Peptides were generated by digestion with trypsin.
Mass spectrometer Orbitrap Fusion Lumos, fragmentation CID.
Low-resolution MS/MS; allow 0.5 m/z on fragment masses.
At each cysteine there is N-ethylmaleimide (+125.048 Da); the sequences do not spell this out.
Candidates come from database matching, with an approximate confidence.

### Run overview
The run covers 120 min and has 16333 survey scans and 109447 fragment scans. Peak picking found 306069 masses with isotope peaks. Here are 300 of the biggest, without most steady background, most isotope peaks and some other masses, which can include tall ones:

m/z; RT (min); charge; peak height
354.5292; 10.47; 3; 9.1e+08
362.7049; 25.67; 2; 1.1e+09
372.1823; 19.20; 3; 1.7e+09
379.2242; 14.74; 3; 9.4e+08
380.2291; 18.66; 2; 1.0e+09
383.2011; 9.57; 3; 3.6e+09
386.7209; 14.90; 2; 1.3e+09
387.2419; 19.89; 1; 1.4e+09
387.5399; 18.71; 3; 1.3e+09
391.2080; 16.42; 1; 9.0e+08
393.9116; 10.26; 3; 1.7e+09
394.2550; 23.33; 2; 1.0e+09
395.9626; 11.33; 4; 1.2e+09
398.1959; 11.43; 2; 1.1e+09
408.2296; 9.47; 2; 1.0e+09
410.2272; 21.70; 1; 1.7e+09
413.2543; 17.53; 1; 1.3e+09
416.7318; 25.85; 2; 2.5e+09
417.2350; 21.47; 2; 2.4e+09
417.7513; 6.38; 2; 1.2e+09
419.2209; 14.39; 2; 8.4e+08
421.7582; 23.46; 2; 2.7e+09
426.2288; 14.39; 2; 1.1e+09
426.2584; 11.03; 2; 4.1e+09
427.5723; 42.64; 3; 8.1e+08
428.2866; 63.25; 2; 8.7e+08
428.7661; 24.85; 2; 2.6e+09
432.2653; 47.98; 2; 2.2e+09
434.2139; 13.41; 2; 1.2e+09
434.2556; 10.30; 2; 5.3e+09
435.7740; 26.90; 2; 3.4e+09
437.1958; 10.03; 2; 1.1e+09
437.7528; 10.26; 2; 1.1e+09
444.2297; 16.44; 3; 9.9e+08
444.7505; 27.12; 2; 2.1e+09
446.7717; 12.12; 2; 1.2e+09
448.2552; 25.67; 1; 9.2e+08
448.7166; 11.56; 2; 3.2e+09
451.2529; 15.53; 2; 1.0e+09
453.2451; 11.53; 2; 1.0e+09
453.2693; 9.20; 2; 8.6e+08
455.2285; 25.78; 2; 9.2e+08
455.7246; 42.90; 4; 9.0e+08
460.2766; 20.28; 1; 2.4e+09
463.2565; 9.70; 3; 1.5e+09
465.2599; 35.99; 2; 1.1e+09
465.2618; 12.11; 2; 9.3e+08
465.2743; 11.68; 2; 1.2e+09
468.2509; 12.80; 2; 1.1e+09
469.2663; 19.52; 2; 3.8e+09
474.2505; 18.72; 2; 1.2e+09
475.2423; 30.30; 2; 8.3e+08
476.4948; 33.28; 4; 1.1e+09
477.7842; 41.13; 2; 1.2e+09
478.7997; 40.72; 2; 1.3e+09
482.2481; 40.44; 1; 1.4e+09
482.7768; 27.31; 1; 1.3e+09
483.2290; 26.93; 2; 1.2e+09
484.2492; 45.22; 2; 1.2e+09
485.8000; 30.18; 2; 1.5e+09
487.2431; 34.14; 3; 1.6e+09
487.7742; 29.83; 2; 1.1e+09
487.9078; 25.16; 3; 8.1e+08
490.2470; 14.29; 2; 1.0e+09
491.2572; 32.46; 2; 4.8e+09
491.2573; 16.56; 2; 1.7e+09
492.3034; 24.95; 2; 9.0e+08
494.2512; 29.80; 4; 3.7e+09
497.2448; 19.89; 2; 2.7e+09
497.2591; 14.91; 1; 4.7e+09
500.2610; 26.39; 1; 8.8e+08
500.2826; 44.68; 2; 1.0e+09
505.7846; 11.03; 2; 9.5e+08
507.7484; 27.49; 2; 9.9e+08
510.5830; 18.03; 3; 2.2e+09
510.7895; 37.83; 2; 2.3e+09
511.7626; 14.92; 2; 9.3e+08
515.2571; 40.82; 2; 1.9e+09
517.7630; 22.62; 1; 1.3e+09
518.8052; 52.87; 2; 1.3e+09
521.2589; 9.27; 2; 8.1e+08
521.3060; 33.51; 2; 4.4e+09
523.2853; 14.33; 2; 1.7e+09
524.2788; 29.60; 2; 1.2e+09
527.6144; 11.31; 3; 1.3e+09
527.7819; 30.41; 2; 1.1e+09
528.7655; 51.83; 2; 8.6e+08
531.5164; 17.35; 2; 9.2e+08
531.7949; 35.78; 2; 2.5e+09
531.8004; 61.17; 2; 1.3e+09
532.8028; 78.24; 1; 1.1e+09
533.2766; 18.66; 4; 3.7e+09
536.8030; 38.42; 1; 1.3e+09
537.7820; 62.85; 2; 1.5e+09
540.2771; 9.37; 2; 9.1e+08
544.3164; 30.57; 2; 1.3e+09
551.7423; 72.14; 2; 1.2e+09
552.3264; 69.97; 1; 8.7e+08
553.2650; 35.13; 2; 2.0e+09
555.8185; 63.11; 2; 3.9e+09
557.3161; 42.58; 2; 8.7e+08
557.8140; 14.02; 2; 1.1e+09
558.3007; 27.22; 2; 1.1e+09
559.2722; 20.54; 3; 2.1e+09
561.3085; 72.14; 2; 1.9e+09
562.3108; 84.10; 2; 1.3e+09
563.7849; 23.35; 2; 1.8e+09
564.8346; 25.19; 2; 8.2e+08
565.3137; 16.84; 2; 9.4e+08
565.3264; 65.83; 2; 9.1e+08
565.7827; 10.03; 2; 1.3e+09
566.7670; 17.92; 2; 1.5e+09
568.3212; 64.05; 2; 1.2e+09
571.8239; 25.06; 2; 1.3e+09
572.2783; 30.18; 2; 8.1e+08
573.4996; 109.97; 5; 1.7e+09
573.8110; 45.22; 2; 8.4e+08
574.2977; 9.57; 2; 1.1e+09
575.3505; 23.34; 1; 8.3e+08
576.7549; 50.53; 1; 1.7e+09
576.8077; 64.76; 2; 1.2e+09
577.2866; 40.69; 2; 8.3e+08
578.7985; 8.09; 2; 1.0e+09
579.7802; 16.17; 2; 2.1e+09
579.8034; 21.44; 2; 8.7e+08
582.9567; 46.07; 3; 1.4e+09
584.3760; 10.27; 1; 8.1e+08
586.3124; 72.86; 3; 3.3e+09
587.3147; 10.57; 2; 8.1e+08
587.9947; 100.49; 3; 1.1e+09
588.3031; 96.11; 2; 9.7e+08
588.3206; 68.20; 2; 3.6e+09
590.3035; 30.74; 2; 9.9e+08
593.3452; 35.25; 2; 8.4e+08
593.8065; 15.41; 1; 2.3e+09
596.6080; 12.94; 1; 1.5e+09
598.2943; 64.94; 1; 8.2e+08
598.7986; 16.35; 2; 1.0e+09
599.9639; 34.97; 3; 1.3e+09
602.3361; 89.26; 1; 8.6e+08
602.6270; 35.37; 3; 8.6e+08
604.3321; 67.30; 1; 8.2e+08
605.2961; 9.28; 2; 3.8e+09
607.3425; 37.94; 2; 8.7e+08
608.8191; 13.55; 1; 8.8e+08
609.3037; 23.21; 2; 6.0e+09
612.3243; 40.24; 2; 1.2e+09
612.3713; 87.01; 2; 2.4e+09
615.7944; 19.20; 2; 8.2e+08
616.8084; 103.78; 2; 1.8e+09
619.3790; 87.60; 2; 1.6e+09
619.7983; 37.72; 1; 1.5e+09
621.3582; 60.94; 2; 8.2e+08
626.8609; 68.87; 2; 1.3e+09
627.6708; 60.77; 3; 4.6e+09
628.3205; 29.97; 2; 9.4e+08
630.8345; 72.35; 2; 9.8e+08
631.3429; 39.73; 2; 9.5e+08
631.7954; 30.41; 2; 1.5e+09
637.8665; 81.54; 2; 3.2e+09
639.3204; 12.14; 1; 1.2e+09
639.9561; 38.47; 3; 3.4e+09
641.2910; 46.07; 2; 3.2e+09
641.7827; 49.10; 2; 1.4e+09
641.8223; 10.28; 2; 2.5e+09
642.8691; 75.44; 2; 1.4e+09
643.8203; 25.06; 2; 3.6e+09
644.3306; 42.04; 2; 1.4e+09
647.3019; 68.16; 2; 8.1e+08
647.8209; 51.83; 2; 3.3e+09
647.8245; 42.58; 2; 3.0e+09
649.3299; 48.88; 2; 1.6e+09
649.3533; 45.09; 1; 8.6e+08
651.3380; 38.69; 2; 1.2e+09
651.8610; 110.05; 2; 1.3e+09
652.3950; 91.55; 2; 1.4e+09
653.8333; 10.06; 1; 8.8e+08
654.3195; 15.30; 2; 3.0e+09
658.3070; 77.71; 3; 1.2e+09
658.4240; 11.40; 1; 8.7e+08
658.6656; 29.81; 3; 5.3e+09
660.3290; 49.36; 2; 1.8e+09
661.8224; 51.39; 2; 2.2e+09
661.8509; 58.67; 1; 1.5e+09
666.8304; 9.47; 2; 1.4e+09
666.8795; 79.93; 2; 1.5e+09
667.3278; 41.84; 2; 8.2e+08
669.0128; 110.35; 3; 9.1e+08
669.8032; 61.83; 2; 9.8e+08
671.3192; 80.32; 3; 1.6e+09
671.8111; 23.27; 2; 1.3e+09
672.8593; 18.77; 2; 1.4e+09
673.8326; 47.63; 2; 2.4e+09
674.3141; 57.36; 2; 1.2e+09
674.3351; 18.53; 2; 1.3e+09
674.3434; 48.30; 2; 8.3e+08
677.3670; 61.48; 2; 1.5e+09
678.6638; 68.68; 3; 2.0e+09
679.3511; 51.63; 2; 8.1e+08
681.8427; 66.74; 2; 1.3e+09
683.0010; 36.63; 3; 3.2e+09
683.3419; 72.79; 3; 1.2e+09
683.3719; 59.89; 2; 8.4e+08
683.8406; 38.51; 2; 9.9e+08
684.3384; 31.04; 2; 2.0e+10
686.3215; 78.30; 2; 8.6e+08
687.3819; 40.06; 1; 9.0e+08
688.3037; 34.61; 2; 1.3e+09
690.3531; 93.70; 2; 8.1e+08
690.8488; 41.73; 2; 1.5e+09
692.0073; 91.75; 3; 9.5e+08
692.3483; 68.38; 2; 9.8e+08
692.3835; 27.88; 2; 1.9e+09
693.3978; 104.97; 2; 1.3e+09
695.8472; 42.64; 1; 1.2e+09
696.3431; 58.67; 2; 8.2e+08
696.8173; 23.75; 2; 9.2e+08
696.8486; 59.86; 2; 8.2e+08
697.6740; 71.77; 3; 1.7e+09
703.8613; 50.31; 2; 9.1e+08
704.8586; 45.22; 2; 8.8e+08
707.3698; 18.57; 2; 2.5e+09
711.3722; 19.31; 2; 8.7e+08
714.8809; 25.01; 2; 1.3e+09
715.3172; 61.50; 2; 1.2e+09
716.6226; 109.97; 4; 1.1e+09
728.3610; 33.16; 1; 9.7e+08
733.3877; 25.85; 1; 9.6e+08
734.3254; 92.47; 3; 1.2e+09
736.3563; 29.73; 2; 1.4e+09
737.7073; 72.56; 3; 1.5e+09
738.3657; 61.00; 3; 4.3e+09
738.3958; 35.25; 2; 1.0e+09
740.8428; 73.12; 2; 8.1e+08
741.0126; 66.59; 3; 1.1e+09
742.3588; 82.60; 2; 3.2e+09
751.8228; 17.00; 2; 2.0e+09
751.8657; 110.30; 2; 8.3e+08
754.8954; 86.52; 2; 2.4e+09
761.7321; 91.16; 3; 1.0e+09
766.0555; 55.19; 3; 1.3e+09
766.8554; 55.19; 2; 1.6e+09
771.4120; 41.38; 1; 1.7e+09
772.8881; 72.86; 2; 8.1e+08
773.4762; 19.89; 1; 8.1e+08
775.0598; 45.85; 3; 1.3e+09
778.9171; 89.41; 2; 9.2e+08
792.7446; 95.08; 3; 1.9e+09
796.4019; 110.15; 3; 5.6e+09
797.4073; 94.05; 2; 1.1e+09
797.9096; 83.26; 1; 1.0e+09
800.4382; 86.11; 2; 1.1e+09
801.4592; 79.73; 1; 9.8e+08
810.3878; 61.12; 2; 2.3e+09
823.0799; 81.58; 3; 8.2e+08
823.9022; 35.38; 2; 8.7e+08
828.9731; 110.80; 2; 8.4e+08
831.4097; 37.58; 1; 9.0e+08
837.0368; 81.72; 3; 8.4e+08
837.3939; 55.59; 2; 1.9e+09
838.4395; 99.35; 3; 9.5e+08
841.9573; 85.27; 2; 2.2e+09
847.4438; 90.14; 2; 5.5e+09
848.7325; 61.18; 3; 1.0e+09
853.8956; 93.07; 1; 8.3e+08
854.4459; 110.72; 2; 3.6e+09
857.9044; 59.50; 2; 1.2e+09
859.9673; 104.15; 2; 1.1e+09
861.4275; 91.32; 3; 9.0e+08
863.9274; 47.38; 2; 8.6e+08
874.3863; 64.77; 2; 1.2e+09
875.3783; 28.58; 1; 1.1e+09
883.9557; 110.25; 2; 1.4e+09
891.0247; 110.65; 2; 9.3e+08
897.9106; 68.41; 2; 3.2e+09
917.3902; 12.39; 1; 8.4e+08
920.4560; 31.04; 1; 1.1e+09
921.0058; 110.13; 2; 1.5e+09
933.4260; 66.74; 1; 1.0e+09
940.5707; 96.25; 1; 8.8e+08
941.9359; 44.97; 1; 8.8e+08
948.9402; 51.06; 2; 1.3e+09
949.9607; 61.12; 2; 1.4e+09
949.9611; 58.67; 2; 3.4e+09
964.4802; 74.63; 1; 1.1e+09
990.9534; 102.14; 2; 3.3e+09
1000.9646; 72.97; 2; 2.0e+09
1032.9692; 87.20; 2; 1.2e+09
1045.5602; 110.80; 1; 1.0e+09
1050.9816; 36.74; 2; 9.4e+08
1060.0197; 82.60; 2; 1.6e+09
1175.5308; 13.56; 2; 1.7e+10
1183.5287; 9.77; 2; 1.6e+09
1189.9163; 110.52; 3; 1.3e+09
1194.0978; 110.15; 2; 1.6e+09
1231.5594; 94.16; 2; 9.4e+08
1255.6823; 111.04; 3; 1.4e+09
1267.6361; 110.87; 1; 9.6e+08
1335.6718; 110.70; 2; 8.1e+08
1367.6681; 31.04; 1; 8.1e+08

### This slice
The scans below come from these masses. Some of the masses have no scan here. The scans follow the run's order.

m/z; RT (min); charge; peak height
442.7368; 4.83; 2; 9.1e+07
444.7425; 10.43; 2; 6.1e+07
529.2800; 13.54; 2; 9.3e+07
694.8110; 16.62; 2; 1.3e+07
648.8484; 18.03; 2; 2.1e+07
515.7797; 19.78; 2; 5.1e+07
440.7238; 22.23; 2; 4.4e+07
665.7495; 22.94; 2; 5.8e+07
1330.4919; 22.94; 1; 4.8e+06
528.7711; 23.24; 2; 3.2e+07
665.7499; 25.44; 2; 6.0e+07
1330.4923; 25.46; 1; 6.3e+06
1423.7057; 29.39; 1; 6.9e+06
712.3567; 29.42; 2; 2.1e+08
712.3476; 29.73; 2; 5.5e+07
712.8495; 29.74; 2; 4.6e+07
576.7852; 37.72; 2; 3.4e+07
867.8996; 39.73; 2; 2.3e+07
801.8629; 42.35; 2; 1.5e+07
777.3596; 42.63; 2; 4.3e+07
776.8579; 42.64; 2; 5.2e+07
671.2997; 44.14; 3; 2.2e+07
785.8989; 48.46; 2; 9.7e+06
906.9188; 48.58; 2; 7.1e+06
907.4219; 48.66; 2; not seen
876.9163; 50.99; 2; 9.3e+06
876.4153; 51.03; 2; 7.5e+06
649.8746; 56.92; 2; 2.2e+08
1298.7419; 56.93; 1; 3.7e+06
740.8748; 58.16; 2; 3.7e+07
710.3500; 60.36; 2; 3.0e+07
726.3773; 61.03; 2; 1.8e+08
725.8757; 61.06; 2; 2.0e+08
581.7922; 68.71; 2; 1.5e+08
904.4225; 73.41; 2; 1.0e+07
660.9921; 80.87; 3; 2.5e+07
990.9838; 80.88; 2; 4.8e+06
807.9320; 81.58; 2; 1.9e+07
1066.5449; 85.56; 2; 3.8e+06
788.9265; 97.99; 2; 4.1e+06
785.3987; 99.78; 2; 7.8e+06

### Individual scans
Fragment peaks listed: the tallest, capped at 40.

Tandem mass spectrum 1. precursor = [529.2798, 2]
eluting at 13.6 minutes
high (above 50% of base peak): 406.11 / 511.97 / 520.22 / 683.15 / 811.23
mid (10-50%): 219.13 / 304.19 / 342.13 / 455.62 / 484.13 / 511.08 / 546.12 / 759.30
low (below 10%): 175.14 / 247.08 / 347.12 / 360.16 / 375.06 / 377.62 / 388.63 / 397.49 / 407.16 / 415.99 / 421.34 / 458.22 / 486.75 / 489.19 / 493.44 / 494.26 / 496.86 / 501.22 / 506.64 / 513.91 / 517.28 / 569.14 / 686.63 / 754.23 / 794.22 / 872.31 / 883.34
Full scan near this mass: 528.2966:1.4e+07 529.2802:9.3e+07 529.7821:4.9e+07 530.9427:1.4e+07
Candidate: FVGAHGNSIR
Posterior probability: 99%
Lower-ranked matches: none in contention
Matched peaks: 219.13 [a2], 247.08 [b2], 304.19 [b3], 342.13 [y6^2 or b7^2], 347.12 [a4], 375.06 [b4 or y3], 377.62 [y7^2], 406.11 [y8^2], 455.62 [y9^2], 484.13 [a5], 489.19 [y4], 511.97 [b5], 520.22 [prec-18^2], 546.12 [y5], 569.14 [b6], 683.15 [y6 or b7], 754.23 [y7], 794.22 [y8-17], 811.23 [y8], 883.34 [b9]

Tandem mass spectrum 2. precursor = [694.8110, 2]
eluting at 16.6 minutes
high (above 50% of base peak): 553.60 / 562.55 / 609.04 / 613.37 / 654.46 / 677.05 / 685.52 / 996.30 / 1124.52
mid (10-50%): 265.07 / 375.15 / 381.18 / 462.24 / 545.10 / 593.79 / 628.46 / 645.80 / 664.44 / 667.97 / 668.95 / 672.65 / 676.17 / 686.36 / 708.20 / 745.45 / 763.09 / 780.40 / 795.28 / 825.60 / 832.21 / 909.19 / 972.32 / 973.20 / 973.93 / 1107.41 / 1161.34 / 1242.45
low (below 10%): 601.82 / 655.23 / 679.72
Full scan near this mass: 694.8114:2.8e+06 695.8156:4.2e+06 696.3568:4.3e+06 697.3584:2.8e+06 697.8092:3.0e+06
Candidate: YTQSNSVCYAK
Posterior probability: 99%
Lower-ranked matches: none in contention
Matched peaks: 265.07 [b2], 375.15 [b3-18], 381.18 [y3], 462.24 [b4-18], 562.55 [y9^2], 609.04 [y4], 613.37 [y10^2], 685.52 [prec-18^2], 708.20 [y5], 763.09 [b7-17], 780.40 [b7], 795.28 [y6], 909.19 [y7], 996.30 [y8], 1107.41 [y9-17], 1124.52 [y9], 1242.45 [b10]

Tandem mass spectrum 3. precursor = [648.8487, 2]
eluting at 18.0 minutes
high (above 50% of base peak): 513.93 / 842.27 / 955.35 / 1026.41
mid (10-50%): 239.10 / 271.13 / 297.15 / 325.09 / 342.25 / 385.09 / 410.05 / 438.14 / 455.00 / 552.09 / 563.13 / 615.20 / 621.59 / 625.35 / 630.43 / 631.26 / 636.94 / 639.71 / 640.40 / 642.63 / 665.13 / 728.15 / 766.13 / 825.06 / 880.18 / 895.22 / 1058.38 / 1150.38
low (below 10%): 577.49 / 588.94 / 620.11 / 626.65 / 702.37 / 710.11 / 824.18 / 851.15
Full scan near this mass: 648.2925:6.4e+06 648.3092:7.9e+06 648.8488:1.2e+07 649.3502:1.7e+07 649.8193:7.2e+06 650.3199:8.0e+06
Candidate: GNVALNLTETHK
Posterior probability: 99%
Lower-ranked matches: none in contention
Matched peaks: 271.13 [b3], 325.09 [b4-17], 385.09 [y3], 438.14 [b5-17], 455.00 [b5], 513.93 [y9^2 or y4], 552.09 [b6-17], 563.13 [y10^2], 615.20 [y5], 620.11 [y11^2], 639.71 [prec-18^2], 665.13 [b7-17], 728.15 [y6], 842.27 [y7], 895.22 [b9-17], 955.35 [y8], 1026.41 [y9], 1150.38 [b11]

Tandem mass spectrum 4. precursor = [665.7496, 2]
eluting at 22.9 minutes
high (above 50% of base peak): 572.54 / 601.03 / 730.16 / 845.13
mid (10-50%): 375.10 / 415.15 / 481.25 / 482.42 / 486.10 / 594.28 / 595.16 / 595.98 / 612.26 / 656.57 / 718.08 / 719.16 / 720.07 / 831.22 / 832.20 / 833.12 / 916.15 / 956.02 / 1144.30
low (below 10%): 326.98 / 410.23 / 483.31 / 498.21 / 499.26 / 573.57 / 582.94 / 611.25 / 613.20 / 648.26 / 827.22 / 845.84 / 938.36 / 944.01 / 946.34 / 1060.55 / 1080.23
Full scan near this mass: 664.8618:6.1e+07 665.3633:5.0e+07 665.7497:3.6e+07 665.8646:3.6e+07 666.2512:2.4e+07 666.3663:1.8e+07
Candidate: GECADPEECK
Posterior probability: 99%
Lower-ranked matches: none in contention
Matched peaks: 375.10 [y2], 415.15 [b3], 486.10 [b4], 572.54 [y8^2], 582.94 [b5-18], 601.03 [b5], 656.57 [prec-18^2], 730.16 [y5], 845.13 [y6], 916.15 [y7], 938.36 [b8-18], 956.02 [b8], 1144.30 [y8]

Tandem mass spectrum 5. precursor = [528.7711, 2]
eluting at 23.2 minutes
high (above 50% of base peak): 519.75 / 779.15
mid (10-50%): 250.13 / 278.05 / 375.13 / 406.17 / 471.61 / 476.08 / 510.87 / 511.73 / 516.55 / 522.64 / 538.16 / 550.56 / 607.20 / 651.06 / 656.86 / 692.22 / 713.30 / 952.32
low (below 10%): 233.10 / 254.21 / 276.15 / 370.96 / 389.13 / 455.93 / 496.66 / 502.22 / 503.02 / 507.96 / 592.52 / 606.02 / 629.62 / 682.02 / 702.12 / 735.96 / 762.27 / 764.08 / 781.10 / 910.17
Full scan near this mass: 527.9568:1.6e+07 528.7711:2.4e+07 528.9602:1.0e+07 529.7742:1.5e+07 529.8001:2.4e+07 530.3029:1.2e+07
Candidate: NYQLYVEK
Posterior probability: 99%
Lower-ranked matches: none in contention
Matched peaks: 250.13 [a2], 276.15 [y2], 278.05 [b2], 375.13 [y3], 389.13 [b3-17], 406.17 [b3], 471.61 [y7^2], 502.22 [b4-17], 519.75 [prec-18^2], 538.16 [y4], 651.06 [y5], 682.02 [b5], 762.27 [y6-17], 764.08 [b6-17], 779.15 [y6], 781.10 [b6], 910.17 [b7]

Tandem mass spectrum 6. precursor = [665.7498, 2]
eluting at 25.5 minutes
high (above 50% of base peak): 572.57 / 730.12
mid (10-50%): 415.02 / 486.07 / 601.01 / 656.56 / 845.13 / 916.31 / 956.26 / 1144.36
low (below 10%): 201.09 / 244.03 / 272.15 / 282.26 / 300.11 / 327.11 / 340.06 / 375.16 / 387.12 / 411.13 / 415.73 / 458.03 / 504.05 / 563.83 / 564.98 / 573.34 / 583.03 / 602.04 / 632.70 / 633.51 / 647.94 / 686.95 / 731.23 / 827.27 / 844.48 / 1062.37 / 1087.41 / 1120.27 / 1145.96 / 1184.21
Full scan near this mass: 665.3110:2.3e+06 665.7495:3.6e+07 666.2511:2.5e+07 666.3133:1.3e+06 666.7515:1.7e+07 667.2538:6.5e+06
The same precursor as scan 4, but 3 min later. The peaks in common include that scan's b5, b8, y2, y5, y6, y7, y8 and y8^2.
Candidate: GECADPEECK
Posterior probability: 99%
Lower-ranked matches: none in contention
Matched peaks: 375.16 [y2], 387.12 [a3], 415.02 [b3], 458.03 [a4], 486.07 [b4], 504.05 [y3], 572.57 [y8^2], 583.03 [b5-18], 601.01 [b5], 602.04 [b5 M+1], 656.56 [prec-18^2], 730.12 [y5], 731.23 [y5 M+1], 845.13 [y6], 916.31 [y7], 956.26 [b8], 1144.36 [y8], 1184.21 [b9]

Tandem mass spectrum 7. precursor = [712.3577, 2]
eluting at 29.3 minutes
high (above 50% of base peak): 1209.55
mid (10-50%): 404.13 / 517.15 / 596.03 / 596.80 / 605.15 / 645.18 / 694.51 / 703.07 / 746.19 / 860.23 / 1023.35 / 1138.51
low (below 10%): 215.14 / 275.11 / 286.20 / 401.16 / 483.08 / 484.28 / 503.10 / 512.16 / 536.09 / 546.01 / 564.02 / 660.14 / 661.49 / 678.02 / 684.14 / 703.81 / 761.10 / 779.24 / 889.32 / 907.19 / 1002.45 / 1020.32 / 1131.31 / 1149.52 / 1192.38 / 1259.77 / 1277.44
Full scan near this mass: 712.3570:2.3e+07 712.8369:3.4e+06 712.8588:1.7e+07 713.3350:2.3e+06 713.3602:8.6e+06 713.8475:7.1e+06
Candidate: TIADYNTQLEGAK
Posterior probability: 99%
Lower-ranked matches: none in contention
Matched peaks: 215.14 [b2], 275.11 [y3], 286.20 [b3], 401.16 [b4], 404.13 [y4], 503.10 [y9-18^2], 512.16 [y9^2], 517.15 [y5], 536.09 [a5], 546.01 [b5-18], 564.02 [b5], 605.15 [y11^2], 645.18 [y6], 660.14 [b6-18], 678.02 [b6], 703.07 [prec-18^2], 746.19 [y7], 761.10 [b7-18], 779.24 [b7], 860.23 [y8], 889.32 [b8-18], 907.19 [b8], 1002.45 [b9-18], 1020.32 [b9], 1023.35 [y9], 1131.31 [b10-18], 1138.51 [y10], 1149.52 [b10], 1192.38 [y11-17], 1209.55 [y11], 1277.44 [b12]

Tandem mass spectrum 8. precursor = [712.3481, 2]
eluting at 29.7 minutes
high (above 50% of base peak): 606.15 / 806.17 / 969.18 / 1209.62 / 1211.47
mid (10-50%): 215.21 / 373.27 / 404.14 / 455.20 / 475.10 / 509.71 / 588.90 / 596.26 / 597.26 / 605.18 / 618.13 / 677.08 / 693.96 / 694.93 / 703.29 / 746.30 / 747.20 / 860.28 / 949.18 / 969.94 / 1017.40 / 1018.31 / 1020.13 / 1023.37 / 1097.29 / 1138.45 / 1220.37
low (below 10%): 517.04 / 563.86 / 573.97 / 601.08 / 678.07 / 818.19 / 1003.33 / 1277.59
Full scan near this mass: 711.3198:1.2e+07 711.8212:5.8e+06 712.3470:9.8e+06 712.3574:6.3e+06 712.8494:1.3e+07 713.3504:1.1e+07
The same precursor as scan 7 and at about the same time. Recurring here: that scan's b12, y4, y7, y8, y9, y10, y11 and y11^2.
Candidate: TIADYNTQLEGAK
Posterior probability: 90%
Lower-ranked matches: none in contention
Matched peaks: 215.21 [b2], 404.14 [y4], 596.26 [y11-18^2], 605.18 [y11^2], 703.29 [prec-18^2], 746.30 [y7], 747.20 [y7 M+1], 860.28 [y8], 1003.33 [b9-17], 1023.37 [y9], 1138.45 [y10], 1209.62 [y11], 1277.59 [b12]

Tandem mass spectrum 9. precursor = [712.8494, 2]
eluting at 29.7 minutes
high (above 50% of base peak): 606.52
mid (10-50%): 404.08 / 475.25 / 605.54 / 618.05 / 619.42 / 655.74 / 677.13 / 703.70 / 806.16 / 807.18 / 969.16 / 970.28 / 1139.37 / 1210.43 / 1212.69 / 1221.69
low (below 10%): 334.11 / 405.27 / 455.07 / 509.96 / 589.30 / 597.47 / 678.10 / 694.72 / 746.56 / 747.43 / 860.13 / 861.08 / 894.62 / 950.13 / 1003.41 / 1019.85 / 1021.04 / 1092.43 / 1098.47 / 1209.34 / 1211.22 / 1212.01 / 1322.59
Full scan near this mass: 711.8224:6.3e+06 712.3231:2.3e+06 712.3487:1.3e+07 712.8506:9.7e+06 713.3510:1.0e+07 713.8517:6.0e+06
Candidate: TIADYNTQ(+0.98)LEGAK
Posterior probability: 35%
Lower-ranked matches: TIADYN(+0.98)TQLEGAK [15%]
Matched peaks (first sequence): 404.08 [y4], 405.27 [y4 M+1], 605.54 [y11^2], 703.70 [prec-18^2], 747.43 [y7], 1003.41 [b9-18], 1139.37 [y10], 1210.43 [y11]

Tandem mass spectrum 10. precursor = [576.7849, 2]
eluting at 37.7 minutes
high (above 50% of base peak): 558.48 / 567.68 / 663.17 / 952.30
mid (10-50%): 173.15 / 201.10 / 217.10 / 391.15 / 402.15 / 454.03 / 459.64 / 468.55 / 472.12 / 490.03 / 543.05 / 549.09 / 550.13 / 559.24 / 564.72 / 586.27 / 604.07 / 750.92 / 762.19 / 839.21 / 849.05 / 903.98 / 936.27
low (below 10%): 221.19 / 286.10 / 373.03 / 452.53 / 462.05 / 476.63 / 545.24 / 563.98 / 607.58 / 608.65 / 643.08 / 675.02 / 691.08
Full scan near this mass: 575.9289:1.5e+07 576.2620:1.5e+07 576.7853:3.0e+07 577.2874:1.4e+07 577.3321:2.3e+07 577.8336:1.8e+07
Candidate: DTSSVNFNIR
Posterior probability: 99%
Lower-ranked matches: none in contention
Matched peaks: 217.10 [b2], 286.10 [b3-18], 373.03 [b4-18], 391.15 [b4], 402.15 [y3], 462.05 [a5], 468.55 [y8^2], 472.12 [b5-18], 490.03 [b5], 549.09 [y4], 567.68 [prec-18^2], 604.07 [b6], 663.17 [y5], 750.92 [b7], 762.19 [y6], 849.05 [y7], 936.27 [y8]

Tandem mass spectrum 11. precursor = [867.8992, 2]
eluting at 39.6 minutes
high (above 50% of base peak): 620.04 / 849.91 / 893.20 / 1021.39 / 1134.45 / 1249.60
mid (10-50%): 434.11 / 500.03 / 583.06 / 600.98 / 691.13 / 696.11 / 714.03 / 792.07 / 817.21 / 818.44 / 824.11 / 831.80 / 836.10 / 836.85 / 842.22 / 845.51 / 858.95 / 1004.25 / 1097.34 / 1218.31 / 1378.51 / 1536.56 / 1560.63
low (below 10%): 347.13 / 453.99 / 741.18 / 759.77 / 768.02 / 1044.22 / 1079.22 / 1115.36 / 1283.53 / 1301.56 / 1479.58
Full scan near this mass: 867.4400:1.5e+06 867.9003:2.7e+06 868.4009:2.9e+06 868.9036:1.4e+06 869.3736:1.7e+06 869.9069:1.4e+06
Candidate: TPGTEDIQTTAWSGDR
Posterior probability: 99%
Lower-ranked matches: none in contention
Matched peaks: 347.13 [y3], 434.11 [y4], 583.06 [b6-18], 600.98 [b6], 620.04 [y5], 691.13 [y6], 696.11 [b7-18], 714.03 [b7], 759.77 [y14-18^2], 792.07 [y7], 817.21 [y15^2], 824.11 [b8-18], 842.22 [b8], 858.95 [prec-18^2], 893.20 [y8], 1004.25 [y9-17], 1021.39 [y9], 1044.22 [b10], 1097.34 [b11-18], 1115.36 [b11], 1134.45 [y10], 1249.60 [y11], 1283.53 [b12-18], 1301.56 [b12], 1378.51 [y12], 1479.58 [y13], 1536.56 [y14], 1560.63 [b15]

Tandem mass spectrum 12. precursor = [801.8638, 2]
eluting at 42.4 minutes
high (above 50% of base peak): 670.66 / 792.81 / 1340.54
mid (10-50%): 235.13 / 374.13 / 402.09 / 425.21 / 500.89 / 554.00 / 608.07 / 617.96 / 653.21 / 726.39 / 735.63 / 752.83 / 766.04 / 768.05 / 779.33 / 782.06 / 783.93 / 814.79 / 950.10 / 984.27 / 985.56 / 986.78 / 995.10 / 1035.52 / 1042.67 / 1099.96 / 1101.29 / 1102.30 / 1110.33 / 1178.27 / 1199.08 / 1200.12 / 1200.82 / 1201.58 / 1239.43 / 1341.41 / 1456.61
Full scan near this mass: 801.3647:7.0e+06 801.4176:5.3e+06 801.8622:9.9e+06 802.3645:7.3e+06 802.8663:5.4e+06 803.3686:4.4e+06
Candidate: YVTEDNLDVEYDK
Posterior probability: 99%
Lower-ranked matches: none in contention
Matched peaks: 235.13 [a2], 425.21 [y3], 554.00 [y4], 608.07 [b5], 653.21 [y5], 670.66 [y11^2], 768.05 [y6], 792.81 [prec-18^2], 950.10 [b8], 995.10 [y8], 1110.33 [y9], 1178.27 [b10], 1239.43 [y10], 1340.54 [y11], 1456.61 [b12]

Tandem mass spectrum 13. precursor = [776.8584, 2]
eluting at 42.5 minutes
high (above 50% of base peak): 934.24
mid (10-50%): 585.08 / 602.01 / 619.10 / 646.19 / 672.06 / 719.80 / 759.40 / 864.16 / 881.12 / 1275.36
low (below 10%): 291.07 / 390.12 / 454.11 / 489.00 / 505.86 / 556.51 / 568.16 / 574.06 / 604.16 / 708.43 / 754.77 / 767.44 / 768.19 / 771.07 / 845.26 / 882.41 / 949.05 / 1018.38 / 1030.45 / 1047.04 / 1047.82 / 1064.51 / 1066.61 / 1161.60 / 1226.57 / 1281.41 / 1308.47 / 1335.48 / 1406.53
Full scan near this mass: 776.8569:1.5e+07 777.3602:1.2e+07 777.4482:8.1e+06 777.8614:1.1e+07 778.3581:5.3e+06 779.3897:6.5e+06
Candidate: YNNNIYVSMYGSK
Posterior probability: 99%
Lower-ranked matches: none in contention
Matched peaks: 291.07 [y3], 454.11 [y4], 489.00 [b4-17], 505.86 [b4], 568.16 [y5-17], 585.08 [y5], 602.01 [b5-17], 619.10 [b5], 672.06 [y6], 767.44 [prec-18^2], 771.07 [y7], 864.16 [b7-17], 881.12 [b7], 934.24 [y8], 1047.04 [y9], 1161.60 [y10], 1275.36 [y11], 1406.53 [b12]

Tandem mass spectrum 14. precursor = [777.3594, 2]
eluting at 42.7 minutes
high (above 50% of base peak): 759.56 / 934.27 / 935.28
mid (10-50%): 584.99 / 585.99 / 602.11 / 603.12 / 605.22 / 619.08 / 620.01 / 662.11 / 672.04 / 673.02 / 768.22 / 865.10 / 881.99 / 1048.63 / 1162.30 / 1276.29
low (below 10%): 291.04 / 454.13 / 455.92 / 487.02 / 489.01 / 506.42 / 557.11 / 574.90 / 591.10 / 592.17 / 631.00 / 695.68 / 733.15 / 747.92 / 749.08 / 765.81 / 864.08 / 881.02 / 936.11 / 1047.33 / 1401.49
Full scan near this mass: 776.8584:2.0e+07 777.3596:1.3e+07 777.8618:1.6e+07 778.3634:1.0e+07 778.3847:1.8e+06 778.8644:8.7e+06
Candidate: YNNNIYVSMYGSK at M+1
Posterior probability: 98%
Lower-ranked matches: none in contention
Matched peaks: 291.04 [y3], 454.13 [y4], 489.01 [b4-17], 584.99 [y5], 591.10 [a5], 602.11 [b5-17], 619.08 [b5], 672.04 [y6], 864.08 [b7-17], 881.02 [b7], 934.27 [y8], 1047.33 [y9]

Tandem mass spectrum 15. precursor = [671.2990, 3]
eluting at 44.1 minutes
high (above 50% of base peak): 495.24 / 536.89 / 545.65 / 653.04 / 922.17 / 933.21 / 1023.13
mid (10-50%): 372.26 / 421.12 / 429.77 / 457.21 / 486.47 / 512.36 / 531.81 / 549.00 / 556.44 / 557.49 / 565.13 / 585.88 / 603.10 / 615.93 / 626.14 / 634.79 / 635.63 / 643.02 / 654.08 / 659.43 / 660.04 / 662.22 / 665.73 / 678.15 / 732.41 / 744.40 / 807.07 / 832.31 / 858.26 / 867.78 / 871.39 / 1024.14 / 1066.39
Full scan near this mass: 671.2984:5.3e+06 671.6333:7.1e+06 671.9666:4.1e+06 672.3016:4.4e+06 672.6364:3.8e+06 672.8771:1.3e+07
Candidate: NRTPFQNMTDEEEAAMK
Posterior probability: 99%
Lower-ranked matches: none in contention
Matched peaks: 429.77 [b7^2], 495.24 [b8^2], 512.36 [y9^2], 545.65 [b9^2], 549.00 [y5], 603.10 [b10^2], 634.79 [y11^2], 678.15 [y6], 732.41 [b12^2], 744.40 [b6], 807.07 [y7], 832.31 [b14^2], 858.26 [b7], 867.78 [b15^2], 871.39 [y15^2], 922.17 [y8], 933.21 [b16^2], 1023.13 [y9], 1024.14 [y9 M+1]

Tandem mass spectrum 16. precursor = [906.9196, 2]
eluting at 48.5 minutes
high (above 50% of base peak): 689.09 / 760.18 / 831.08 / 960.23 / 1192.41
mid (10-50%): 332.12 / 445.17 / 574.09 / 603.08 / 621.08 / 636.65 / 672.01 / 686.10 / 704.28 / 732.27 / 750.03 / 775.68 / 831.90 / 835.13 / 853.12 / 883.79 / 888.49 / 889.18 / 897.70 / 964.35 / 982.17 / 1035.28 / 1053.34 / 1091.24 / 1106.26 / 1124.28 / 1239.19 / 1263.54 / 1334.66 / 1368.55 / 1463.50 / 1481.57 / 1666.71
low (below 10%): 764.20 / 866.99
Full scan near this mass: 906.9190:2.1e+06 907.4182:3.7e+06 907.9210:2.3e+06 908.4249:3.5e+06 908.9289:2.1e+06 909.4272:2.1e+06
Candidate: VYSEAATMEAADEIGQK
Posterior probability: 99%
Lower-ranked matches: none in contention
Matched peaks: 332.12 [y3], 445.17 [y4], 574.09 [y5], 603.08 [b6-18], 621.08 [b6], 672.01 [y6-17], 689.09 [y6], 704.28 [b7-18], 732.27 [y14^2], 760.18 [y7], 775.68 [y15^2], 831.08 [y8], 831.90 [y8 M+1], 835.13 [b8-18], 853.12 [b8], 897.70 [prec-18^2], 960.23 [y9], 964.35 [b9-18], 982.17 [b9], 1035.28 [b10-18], 1053.34 [b10], 1091.24 [y10], 1106.26 [b11-18], 1124.28 [b11], 1192.41 [y11], 1239.19 [b12], 1263.54 [y12], 1334.66 [y13], 1368.55 [b13], 1463.50 [y14], 1481.57 [b14], 1666.71 [b16]

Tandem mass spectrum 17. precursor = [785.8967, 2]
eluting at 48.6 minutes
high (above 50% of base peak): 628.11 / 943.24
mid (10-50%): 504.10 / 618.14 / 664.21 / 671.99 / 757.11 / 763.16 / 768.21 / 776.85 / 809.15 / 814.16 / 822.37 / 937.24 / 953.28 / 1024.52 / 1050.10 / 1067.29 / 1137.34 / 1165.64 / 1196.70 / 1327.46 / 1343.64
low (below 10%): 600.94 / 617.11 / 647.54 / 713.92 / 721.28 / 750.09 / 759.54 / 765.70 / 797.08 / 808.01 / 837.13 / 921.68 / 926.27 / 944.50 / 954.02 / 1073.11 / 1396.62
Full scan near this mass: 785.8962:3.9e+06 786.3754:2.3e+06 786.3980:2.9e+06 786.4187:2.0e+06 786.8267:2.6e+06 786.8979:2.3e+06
Candidate: VQFENPVEPEQVR
Posterior probability: 99%
Lower-ranked matches: none in contention
Matched peaks: 504.10 [b4], 600.94 [b5-17], 618.14 [b5], 628.11 [y5], 671.99 [y11^2], 757.11 [y6], 776.85 [prec-18^2], 797.08 [b7-17], 814.16 [b7], 926.27 [b8-17], 943.24 [b8], 953.28 [y8], 1067.29 [y9], 1343.64 [y11], 1396.62 [b12]

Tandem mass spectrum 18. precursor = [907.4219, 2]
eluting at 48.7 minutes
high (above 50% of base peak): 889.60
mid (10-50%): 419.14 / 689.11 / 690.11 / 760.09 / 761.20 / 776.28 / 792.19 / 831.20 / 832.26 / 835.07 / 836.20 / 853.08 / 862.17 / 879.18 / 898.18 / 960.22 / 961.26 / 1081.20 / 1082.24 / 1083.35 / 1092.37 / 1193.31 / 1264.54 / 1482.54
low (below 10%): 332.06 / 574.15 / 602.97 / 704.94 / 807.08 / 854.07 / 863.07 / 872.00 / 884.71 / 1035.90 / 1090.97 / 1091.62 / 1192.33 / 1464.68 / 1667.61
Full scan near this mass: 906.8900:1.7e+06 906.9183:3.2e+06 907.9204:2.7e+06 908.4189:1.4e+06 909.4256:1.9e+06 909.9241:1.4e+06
Candidate: VYSEAATMEAADEIGQK at M+1
Posterior probability: 95%
Lower-ranked matches: none in contention
Matched peaks: 332.06 [y3], 574.15 [y5], 602.97 [b6-18], 689.11 [y6], 760.09 [y7], 831.20 [y8], 832.26 [y8 M+1], 835.07 [b8-18], 853.08 [b8], 960.22 [y9], 1192.33 [y11]

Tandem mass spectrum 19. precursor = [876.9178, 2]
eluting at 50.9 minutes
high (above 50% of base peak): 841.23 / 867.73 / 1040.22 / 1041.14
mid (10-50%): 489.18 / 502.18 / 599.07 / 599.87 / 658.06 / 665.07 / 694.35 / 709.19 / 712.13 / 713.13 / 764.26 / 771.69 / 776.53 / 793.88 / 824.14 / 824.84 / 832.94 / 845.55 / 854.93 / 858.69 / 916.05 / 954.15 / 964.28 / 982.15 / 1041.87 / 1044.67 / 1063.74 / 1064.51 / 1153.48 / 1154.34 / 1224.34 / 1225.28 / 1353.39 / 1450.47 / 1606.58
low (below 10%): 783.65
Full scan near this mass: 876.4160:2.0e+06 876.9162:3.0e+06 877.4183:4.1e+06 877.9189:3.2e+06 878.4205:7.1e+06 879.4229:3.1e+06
Candidate: AEAQQAISEDGYWGVK at M+1
Posterior probability: 98%
Lower-ranked matches: none in contention
Matched peaks: 489.18 [y4], 599.07 [b6], 694.35 [b7-18], 709.19 [y6], 712.13 [b7], 713.13 [b7 M+1], 776.53 [y14^2], 824.14 [y7], 841.23 [y15^2], 1040.22 [y9], 1153.48 [y10], 1224.34 [y11]

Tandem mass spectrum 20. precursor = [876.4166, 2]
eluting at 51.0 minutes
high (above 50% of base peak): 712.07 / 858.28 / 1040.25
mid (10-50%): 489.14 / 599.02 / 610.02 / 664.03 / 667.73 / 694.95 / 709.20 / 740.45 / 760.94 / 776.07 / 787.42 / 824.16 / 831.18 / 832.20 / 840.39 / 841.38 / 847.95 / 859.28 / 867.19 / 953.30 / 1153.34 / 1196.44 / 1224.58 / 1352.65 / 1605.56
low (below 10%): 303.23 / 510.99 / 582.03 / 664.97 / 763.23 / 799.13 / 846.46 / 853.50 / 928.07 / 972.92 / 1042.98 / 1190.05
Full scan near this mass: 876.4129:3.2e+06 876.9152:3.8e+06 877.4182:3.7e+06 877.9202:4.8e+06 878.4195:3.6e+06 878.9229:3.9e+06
Candidate: AEAQQAISEDGYWGVK
Posterior probability: 99%
Lower-ranked matches: none in contention
Matched peaks: 303.23 [y3], 489.14 [y4], 510.99 [b5-17], 582.03 [b6-17], 599.02 [b6], 667.73 [y12-18^2], 709.20 [y6], 712.07 [b7], 799.13 [b8], 824.16 [y7], 867.19 [prec-18^2], 928.07 [b9], 953.30 [y8], 1040.25 [y9], 1153.34 [y10], 1224.58 [y11], 1352.65 [y12], 1605.56 [b15]

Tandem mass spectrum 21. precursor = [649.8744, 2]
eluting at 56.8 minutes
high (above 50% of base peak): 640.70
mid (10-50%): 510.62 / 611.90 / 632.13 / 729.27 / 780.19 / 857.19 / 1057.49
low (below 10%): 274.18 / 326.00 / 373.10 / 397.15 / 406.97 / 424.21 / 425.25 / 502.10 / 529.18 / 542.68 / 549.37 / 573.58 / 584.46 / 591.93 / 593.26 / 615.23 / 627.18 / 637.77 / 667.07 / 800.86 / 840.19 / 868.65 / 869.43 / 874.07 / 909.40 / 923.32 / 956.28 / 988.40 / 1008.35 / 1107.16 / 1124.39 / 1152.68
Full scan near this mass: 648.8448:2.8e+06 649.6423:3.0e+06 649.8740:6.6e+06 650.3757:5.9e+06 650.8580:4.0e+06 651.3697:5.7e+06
Candidate: QITVQNLEVVR
Posterior probability: 99%
Lower-ranked matches: none in contention
Matched peaks: 274.18 [y2], 326.00 [b3-17], 373.10 [y3], 424.21 [b4-18], 425.25 [b4-17], 502.10 [y4], 529.18 [y9^2], 615.23 [y5], 640.70 [prec-18^2], 667.07 [b6-17], 729.27 [y6], 780.19 [b7-17], 857.19 [y7], 909.40 [b8-17], 956.28 [y8], 1008.35 [b9-17], 1057.49 [y9], 1124.39 [b10], 1152.68 [y10-18]

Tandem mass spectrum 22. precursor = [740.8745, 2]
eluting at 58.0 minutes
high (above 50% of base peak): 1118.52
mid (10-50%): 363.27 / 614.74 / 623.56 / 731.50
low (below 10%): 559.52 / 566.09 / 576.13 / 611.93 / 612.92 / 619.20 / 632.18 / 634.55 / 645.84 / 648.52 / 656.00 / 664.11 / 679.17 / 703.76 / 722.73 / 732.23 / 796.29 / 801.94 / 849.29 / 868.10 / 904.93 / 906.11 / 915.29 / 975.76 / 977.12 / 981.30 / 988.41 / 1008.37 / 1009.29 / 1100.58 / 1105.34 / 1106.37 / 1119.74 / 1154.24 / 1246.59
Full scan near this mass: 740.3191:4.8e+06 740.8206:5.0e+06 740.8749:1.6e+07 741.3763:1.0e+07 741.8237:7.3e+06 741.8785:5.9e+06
Candidate: YAQPGDGIISFNAK
Posterior probability: 90%
Lower-ranked matches: none in contention
Matched peaks: 363.27 [b3], 559.52 [y11^2], 566.09 [y5], 614.74 [y12-18^2], 623.56 [y12^2], 632.18 [b6], 679.17 [y6], 731.50 [prec-18^2], 849.29 [y8], 915.29 [b9], 1118.52 [y11]

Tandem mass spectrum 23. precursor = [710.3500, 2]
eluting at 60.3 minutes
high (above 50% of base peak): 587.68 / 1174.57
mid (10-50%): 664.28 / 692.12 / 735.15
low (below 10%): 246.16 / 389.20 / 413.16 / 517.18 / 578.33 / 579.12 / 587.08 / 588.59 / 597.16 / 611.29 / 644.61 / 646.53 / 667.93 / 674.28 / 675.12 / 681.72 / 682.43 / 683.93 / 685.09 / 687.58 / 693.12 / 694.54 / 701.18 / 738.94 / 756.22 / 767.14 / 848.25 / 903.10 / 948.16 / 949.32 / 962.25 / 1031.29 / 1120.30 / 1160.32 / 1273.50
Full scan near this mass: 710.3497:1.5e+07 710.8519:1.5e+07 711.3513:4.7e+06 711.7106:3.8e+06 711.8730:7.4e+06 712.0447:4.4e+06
Candidate: MNPDNLAFQEIK
Posterior probability: 99%
Lower-ranked matches: none in contention
Matched peaks: 246.16 [b2], 389.20 [y3], 517.18 [y4], 587.68 [y10^2], 664.28 [y5], 685.09 [b6], 701.18 [prec-18^2], 735.15 [y6], 756.22 [b7], 848.25 [y7], 903.10 [b8], 962.25 [y8], 1031.29 [b9], 1160.32 [b10], 1174.57 [y10], 1273.50 [b11]

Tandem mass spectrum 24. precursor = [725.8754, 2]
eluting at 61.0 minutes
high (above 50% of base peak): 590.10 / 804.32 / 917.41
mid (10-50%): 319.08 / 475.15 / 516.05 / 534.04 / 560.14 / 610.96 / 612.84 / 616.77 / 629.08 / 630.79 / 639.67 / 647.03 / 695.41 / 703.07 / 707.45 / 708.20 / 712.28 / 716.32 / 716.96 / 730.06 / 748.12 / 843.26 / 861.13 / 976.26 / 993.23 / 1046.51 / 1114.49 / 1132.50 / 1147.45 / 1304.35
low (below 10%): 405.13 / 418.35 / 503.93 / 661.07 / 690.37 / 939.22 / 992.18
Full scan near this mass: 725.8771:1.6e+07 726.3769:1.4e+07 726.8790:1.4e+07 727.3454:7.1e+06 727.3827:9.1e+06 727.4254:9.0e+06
Candidate: TAMTEITIDGVTAK
Posterior probability: 99%
Lower-ranked matches: none in contention
Matched peaks: 319.08 [y3], 405.13 [b4], 475.15 [y5], 516.05 [b5-18], 534.04 [b5], 590.10 [y6], 629.08 [b6-18], 630.79 [y12-18^2], 639.67 [y12^2], 647.03 [b6], 703.07 [y7], 716.96 [prec-18^2], 730.06 [b7-18], 748.12 [b7], 804.32 [y8], 843.26 [b8-18], 861.13 [b8], 917.41 [y9], 976.26 [b9], 1046.51 [y10], 1114.49 [b11-18], 1132.50 [b11], 1147.45 [y11], 1304.35 [b13]

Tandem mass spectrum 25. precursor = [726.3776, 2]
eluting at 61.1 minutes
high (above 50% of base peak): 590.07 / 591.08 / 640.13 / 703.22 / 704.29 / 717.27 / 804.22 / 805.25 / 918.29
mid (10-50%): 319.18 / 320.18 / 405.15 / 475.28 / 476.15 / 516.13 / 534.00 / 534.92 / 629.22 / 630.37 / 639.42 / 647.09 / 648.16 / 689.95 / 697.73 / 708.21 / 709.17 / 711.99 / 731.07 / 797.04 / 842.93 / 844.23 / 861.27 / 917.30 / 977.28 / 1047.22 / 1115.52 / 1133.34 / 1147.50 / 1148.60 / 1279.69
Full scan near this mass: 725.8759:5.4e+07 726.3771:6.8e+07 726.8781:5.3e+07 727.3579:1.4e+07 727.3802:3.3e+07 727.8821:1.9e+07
Candidate: TAMTEITIDGVTAK at M+1
Posterior probability: 99%
Lower-ranked matches: none in contention
Matched peaks: 319.18 [y3], 405.15 [b4], 475.28 [y5], 516.13 [b5-18], 534.00 [b5], 590.07 [y6], 629.22 [b6-18], 640.13 [y12^2], 647.09 [b6], 703.22 [y7], 804.22 [y8], 861.27 [b8], 917.30 [y9], 1147.50 [y11]

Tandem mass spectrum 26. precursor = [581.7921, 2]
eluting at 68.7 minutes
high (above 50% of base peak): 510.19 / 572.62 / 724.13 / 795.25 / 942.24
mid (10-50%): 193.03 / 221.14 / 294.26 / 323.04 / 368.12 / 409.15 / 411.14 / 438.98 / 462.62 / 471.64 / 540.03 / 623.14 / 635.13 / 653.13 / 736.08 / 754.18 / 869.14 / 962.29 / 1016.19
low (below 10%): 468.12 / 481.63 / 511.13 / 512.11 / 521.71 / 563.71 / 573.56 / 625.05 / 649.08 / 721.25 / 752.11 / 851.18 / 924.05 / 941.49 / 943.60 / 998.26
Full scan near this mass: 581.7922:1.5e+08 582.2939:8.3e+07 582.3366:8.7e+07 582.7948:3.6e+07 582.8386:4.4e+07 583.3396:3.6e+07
Candidate: GYFATITDFK
Posterior probability: 99%
Lower-ranked matches: none in contention
Matched peaks: 193.03 [a2], 221.14 [b2], 294.26 [y2], 368.12 [b3], 409.15 [y3], 411.14 [a4], 438.98 [b4], 462.62 [y8-18^2], 471.64 [y8^2], 510.19 [y4], 511.13 [y4 M+1], 540.03 [b5], 572.62 [prec-18^2], 623.14 [y5], 625.05 [a6], 635.13 [b6-18], 653.13 [b6], 724.13 [y6], 736.08 [b7-18], 754.18 [b7], 795.25 [y7], 851.18 [b8-18], 869.14 [b8], 942.24 [y8], 998.26 [b9-18], 1016.19 [b9]

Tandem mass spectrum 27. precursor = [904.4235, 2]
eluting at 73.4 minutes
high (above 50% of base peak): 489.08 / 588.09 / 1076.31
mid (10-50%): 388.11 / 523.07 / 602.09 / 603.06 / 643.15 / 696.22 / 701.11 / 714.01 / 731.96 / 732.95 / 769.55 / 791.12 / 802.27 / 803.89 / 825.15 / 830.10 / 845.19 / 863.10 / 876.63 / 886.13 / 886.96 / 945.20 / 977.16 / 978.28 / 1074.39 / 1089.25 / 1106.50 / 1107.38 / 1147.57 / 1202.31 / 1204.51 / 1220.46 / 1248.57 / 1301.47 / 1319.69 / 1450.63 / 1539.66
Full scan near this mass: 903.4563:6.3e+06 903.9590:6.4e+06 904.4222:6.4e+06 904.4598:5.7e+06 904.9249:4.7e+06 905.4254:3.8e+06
Candidate: EEVSDTAMDEIVTNVR
Posterior probability: 99%
Lower-ranked matches: none in contention
Matched peaks: 388.11 [y3], 489.08 [y4], 588.09 [y5], 643.15 [b6-18], 701.11 [y6], 714.01 [b7-18], 731.96 [b7], 732.95 [b7 M+1], 830.10 [y7], 845.19 [b8-18], 863.10 [b8], 945.20 [y8], 978.28 [b9], 1076.31 [y9], 1089.25 [b10-18], 1107.38 [b10], 1147.57 [y10], 1202.31 [b11-18], 1220.46 [b11], 1248.57 [y11], 1301.47 [b12-18], 1319.69 [b12], 1450.63 [y13]

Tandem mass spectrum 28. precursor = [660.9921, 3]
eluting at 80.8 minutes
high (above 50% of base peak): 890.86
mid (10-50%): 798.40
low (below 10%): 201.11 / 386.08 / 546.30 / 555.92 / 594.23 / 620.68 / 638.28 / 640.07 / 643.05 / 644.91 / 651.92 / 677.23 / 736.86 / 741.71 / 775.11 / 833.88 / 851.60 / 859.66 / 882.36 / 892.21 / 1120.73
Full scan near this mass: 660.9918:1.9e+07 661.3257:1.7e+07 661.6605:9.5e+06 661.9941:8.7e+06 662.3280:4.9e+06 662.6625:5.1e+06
Candidate: TVNALEIELQAQHCMR
Posterior probability: 90%
Lower-ranked matches: none in contention
Matched peaks: 620.68 [y9^2], 677.23 [y10^2], 741.71 [y11^2], 798.40 [y12^2], 833.88 [y13^2], 890.86 [y14^2]

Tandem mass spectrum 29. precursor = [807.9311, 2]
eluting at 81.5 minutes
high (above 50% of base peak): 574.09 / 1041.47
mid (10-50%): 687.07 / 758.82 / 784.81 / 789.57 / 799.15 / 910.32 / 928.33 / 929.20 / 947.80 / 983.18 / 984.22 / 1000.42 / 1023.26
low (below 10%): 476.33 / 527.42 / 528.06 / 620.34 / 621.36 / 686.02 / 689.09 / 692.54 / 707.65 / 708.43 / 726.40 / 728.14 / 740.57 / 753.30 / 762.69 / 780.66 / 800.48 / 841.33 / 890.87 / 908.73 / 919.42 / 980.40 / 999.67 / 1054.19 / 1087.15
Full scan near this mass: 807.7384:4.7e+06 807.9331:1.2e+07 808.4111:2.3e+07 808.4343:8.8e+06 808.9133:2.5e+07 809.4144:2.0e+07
Candidate: ALTELSAEILPSAGDK
Posterior probability: 90%
Lower-ranked matches: none in contention
Matched peaks: 528.06 [b5], 574.09 [y6], 686.02 [b7], 687.07 [y7], 800.48 [y8], 910.32 [b9-18], 928.33 [b9], 1000.42 [y10], 1023.26 [b10-18], 1041.47 [b10], 1087.15 [y11]

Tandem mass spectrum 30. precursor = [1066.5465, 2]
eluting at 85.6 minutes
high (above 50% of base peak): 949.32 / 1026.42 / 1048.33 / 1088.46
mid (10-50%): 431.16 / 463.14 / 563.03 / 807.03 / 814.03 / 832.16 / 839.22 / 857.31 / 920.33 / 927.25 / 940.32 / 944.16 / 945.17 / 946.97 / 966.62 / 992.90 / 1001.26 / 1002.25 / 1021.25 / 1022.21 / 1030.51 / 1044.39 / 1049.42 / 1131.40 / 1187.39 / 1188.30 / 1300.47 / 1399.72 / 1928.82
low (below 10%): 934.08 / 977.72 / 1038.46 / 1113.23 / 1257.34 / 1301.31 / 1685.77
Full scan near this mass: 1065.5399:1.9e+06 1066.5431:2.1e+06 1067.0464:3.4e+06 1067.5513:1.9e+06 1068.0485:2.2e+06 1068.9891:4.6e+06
Candidate: FSPDGTQVLVSGSPESLGGIGK
Posterior probability: 99%
Lower-ranked matches: none in contention
Matched peaks: 431.16 [y5], 814.03 [b8-18], 832.16 [b8], 839.22 [y9-18], 857.31 [y9], 927.25 [b9-18 or y10-17], 940.32 [y20-18^2], 944.16 [y10], 945.17 [b9], 949.32 [y20^2], 992.90 [y21^2], 1001.26 [y11], 1002.25 [y11 M+1], 1026.42 [b10-18], 1044.39 [b10], 1088.46 [y12], 1113.23 [b11-18], 1131.40 [b11], 1187.39 [y13], 1257.34 [b13-18], 1300.47 [y14], 1301.31 [y14 M+1], 1399.72 [y15], 1685.77 [y18], 1928.82 [b20]

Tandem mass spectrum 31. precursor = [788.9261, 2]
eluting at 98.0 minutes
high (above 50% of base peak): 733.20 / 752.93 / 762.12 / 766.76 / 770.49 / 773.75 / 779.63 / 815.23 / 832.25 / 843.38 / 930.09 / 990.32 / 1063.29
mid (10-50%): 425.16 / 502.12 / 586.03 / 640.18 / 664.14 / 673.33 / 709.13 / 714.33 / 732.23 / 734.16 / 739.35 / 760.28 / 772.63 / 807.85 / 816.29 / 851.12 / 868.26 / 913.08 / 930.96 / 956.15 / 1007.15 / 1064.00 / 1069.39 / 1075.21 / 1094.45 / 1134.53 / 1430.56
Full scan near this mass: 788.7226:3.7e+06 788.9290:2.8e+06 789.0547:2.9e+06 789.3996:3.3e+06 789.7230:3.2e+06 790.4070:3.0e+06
Candidate: EIEAAGYELVLLEK
Posterior probability: 90%
Lower-ranked matches: none in contention
Matched peaks: 425.16 [b4-18], 502.12 [y4], 714.33 [y6], 779.63 [prec-18^2], 843.38 [y7], 1063.29 [y9], 1075.21 [b10], 1134.53 [y10], 1430.56 [b13]

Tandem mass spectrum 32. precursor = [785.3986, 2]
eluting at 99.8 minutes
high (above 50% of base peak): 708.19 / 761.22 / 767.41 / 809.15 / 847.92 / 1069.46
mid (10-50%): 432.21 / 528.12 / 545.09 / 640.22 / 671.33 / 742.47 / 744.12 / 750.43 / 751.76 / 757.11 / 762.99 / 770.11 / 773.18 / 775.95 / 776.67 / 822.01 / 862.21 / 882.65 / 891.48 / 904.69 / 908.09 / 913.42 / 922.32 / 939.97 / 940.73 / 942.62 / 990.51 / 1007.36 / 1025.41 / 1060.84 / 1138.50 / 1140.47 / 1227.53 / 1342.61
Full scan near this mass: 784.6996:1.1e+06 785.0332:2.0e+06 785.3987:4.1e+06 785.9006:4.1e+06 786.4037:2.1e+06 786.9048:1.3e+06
Candidate: NIDSAFITYLEQR
Posterior probability: 99%
Lower-ranked matches: none in contention
Matched peaks: 432.21 [y3], 528.12 [y4-17], 545.09 [y4], 708.19 [y5], 744.12 [b7-17], 761.22 [b7], 809.15 [y6], 862.21 [b8], 922.32 [y7], 1007.36 [b9-18], 1025.41 [b9], 1069.46 [y8], 1138.50 [b10], 1140.47 [y9], 1227.53 [y10], 1342.61 [y11]

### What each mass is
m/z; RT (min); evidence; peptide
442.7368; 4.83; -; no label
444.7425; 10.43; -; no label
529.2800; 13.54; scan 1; FVGAHGNSIR
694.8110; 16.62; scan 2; YTQSNSVCYAK
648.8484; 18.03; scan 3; GNVALNLTETHK
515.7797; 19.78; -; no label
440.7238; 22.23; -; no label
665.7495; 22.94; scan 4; GECADPEECK
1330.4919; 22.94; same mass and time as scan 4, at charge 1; GECADPEECK
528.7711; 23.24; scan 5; NYQLYVEK
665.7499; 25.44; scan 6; GECADPEECK
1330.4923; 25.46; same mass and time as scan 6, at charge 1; GECADPEECK
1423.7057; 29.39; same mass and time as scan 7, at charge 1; TIADYNTQLEGAK
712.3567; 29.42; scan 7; TIADYNTQLEGAK
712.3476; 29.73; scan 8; TIADYNTQLEGAK
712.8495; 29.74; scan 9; TIADYNTQ(+0.98)LEGAK (only a guess)
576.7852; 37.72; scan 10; DTSSVNFNIR
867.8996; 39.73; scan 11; TPGTEDIQTTAWSGDR
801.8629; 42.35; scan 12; YVTEDNLDVEYDK
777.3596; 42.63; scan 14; YNNNIYVSMYGSK at M+1
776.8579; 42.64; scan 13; YNNNIYVSMYGSK
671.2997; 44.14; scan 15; NRTPFQNMTDEEEAAMK
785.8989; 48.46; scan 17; VQFENPVEPEQVR
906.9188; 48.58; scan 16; VYSEAATMEAADEIGQK
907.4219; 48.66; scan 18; VYSEAATMEAADEIGQK at M+1
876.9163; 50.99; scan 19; AEAQQAISEDGYWGVK at M+1
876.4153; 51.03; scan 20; AEAQQAISEDGYWGVK
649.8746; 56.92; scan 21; QITVQNLEVVR
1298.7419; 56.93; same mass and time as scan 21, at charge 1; QITVQNLEVVR
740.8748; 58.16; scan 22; YAQPGDGIISFNAK
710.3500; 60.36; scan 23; MNPDNLAFQEIK
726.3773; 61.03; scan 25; TAMTEITIDGVTAK at M+1
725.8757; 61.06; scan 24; TAMTEITIDGVTAK
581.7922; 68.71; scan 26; GYFATITDFK
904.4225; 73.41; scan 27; EEVSDTAMDEIVTNVR
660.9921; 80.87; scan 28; TVNALEIELQAQHCMR
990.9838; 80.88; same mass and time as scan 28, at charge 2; TVNALEIELQAQHCMR
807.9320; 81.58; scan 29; ALTELSAEILPSAGDK
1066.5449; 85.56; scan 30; FSPDGTQVLVSGSPESLGGIGK
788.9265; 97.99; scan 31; EIEAAGYELVLLEK
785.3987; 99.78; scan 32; NIDSAFITYLEQR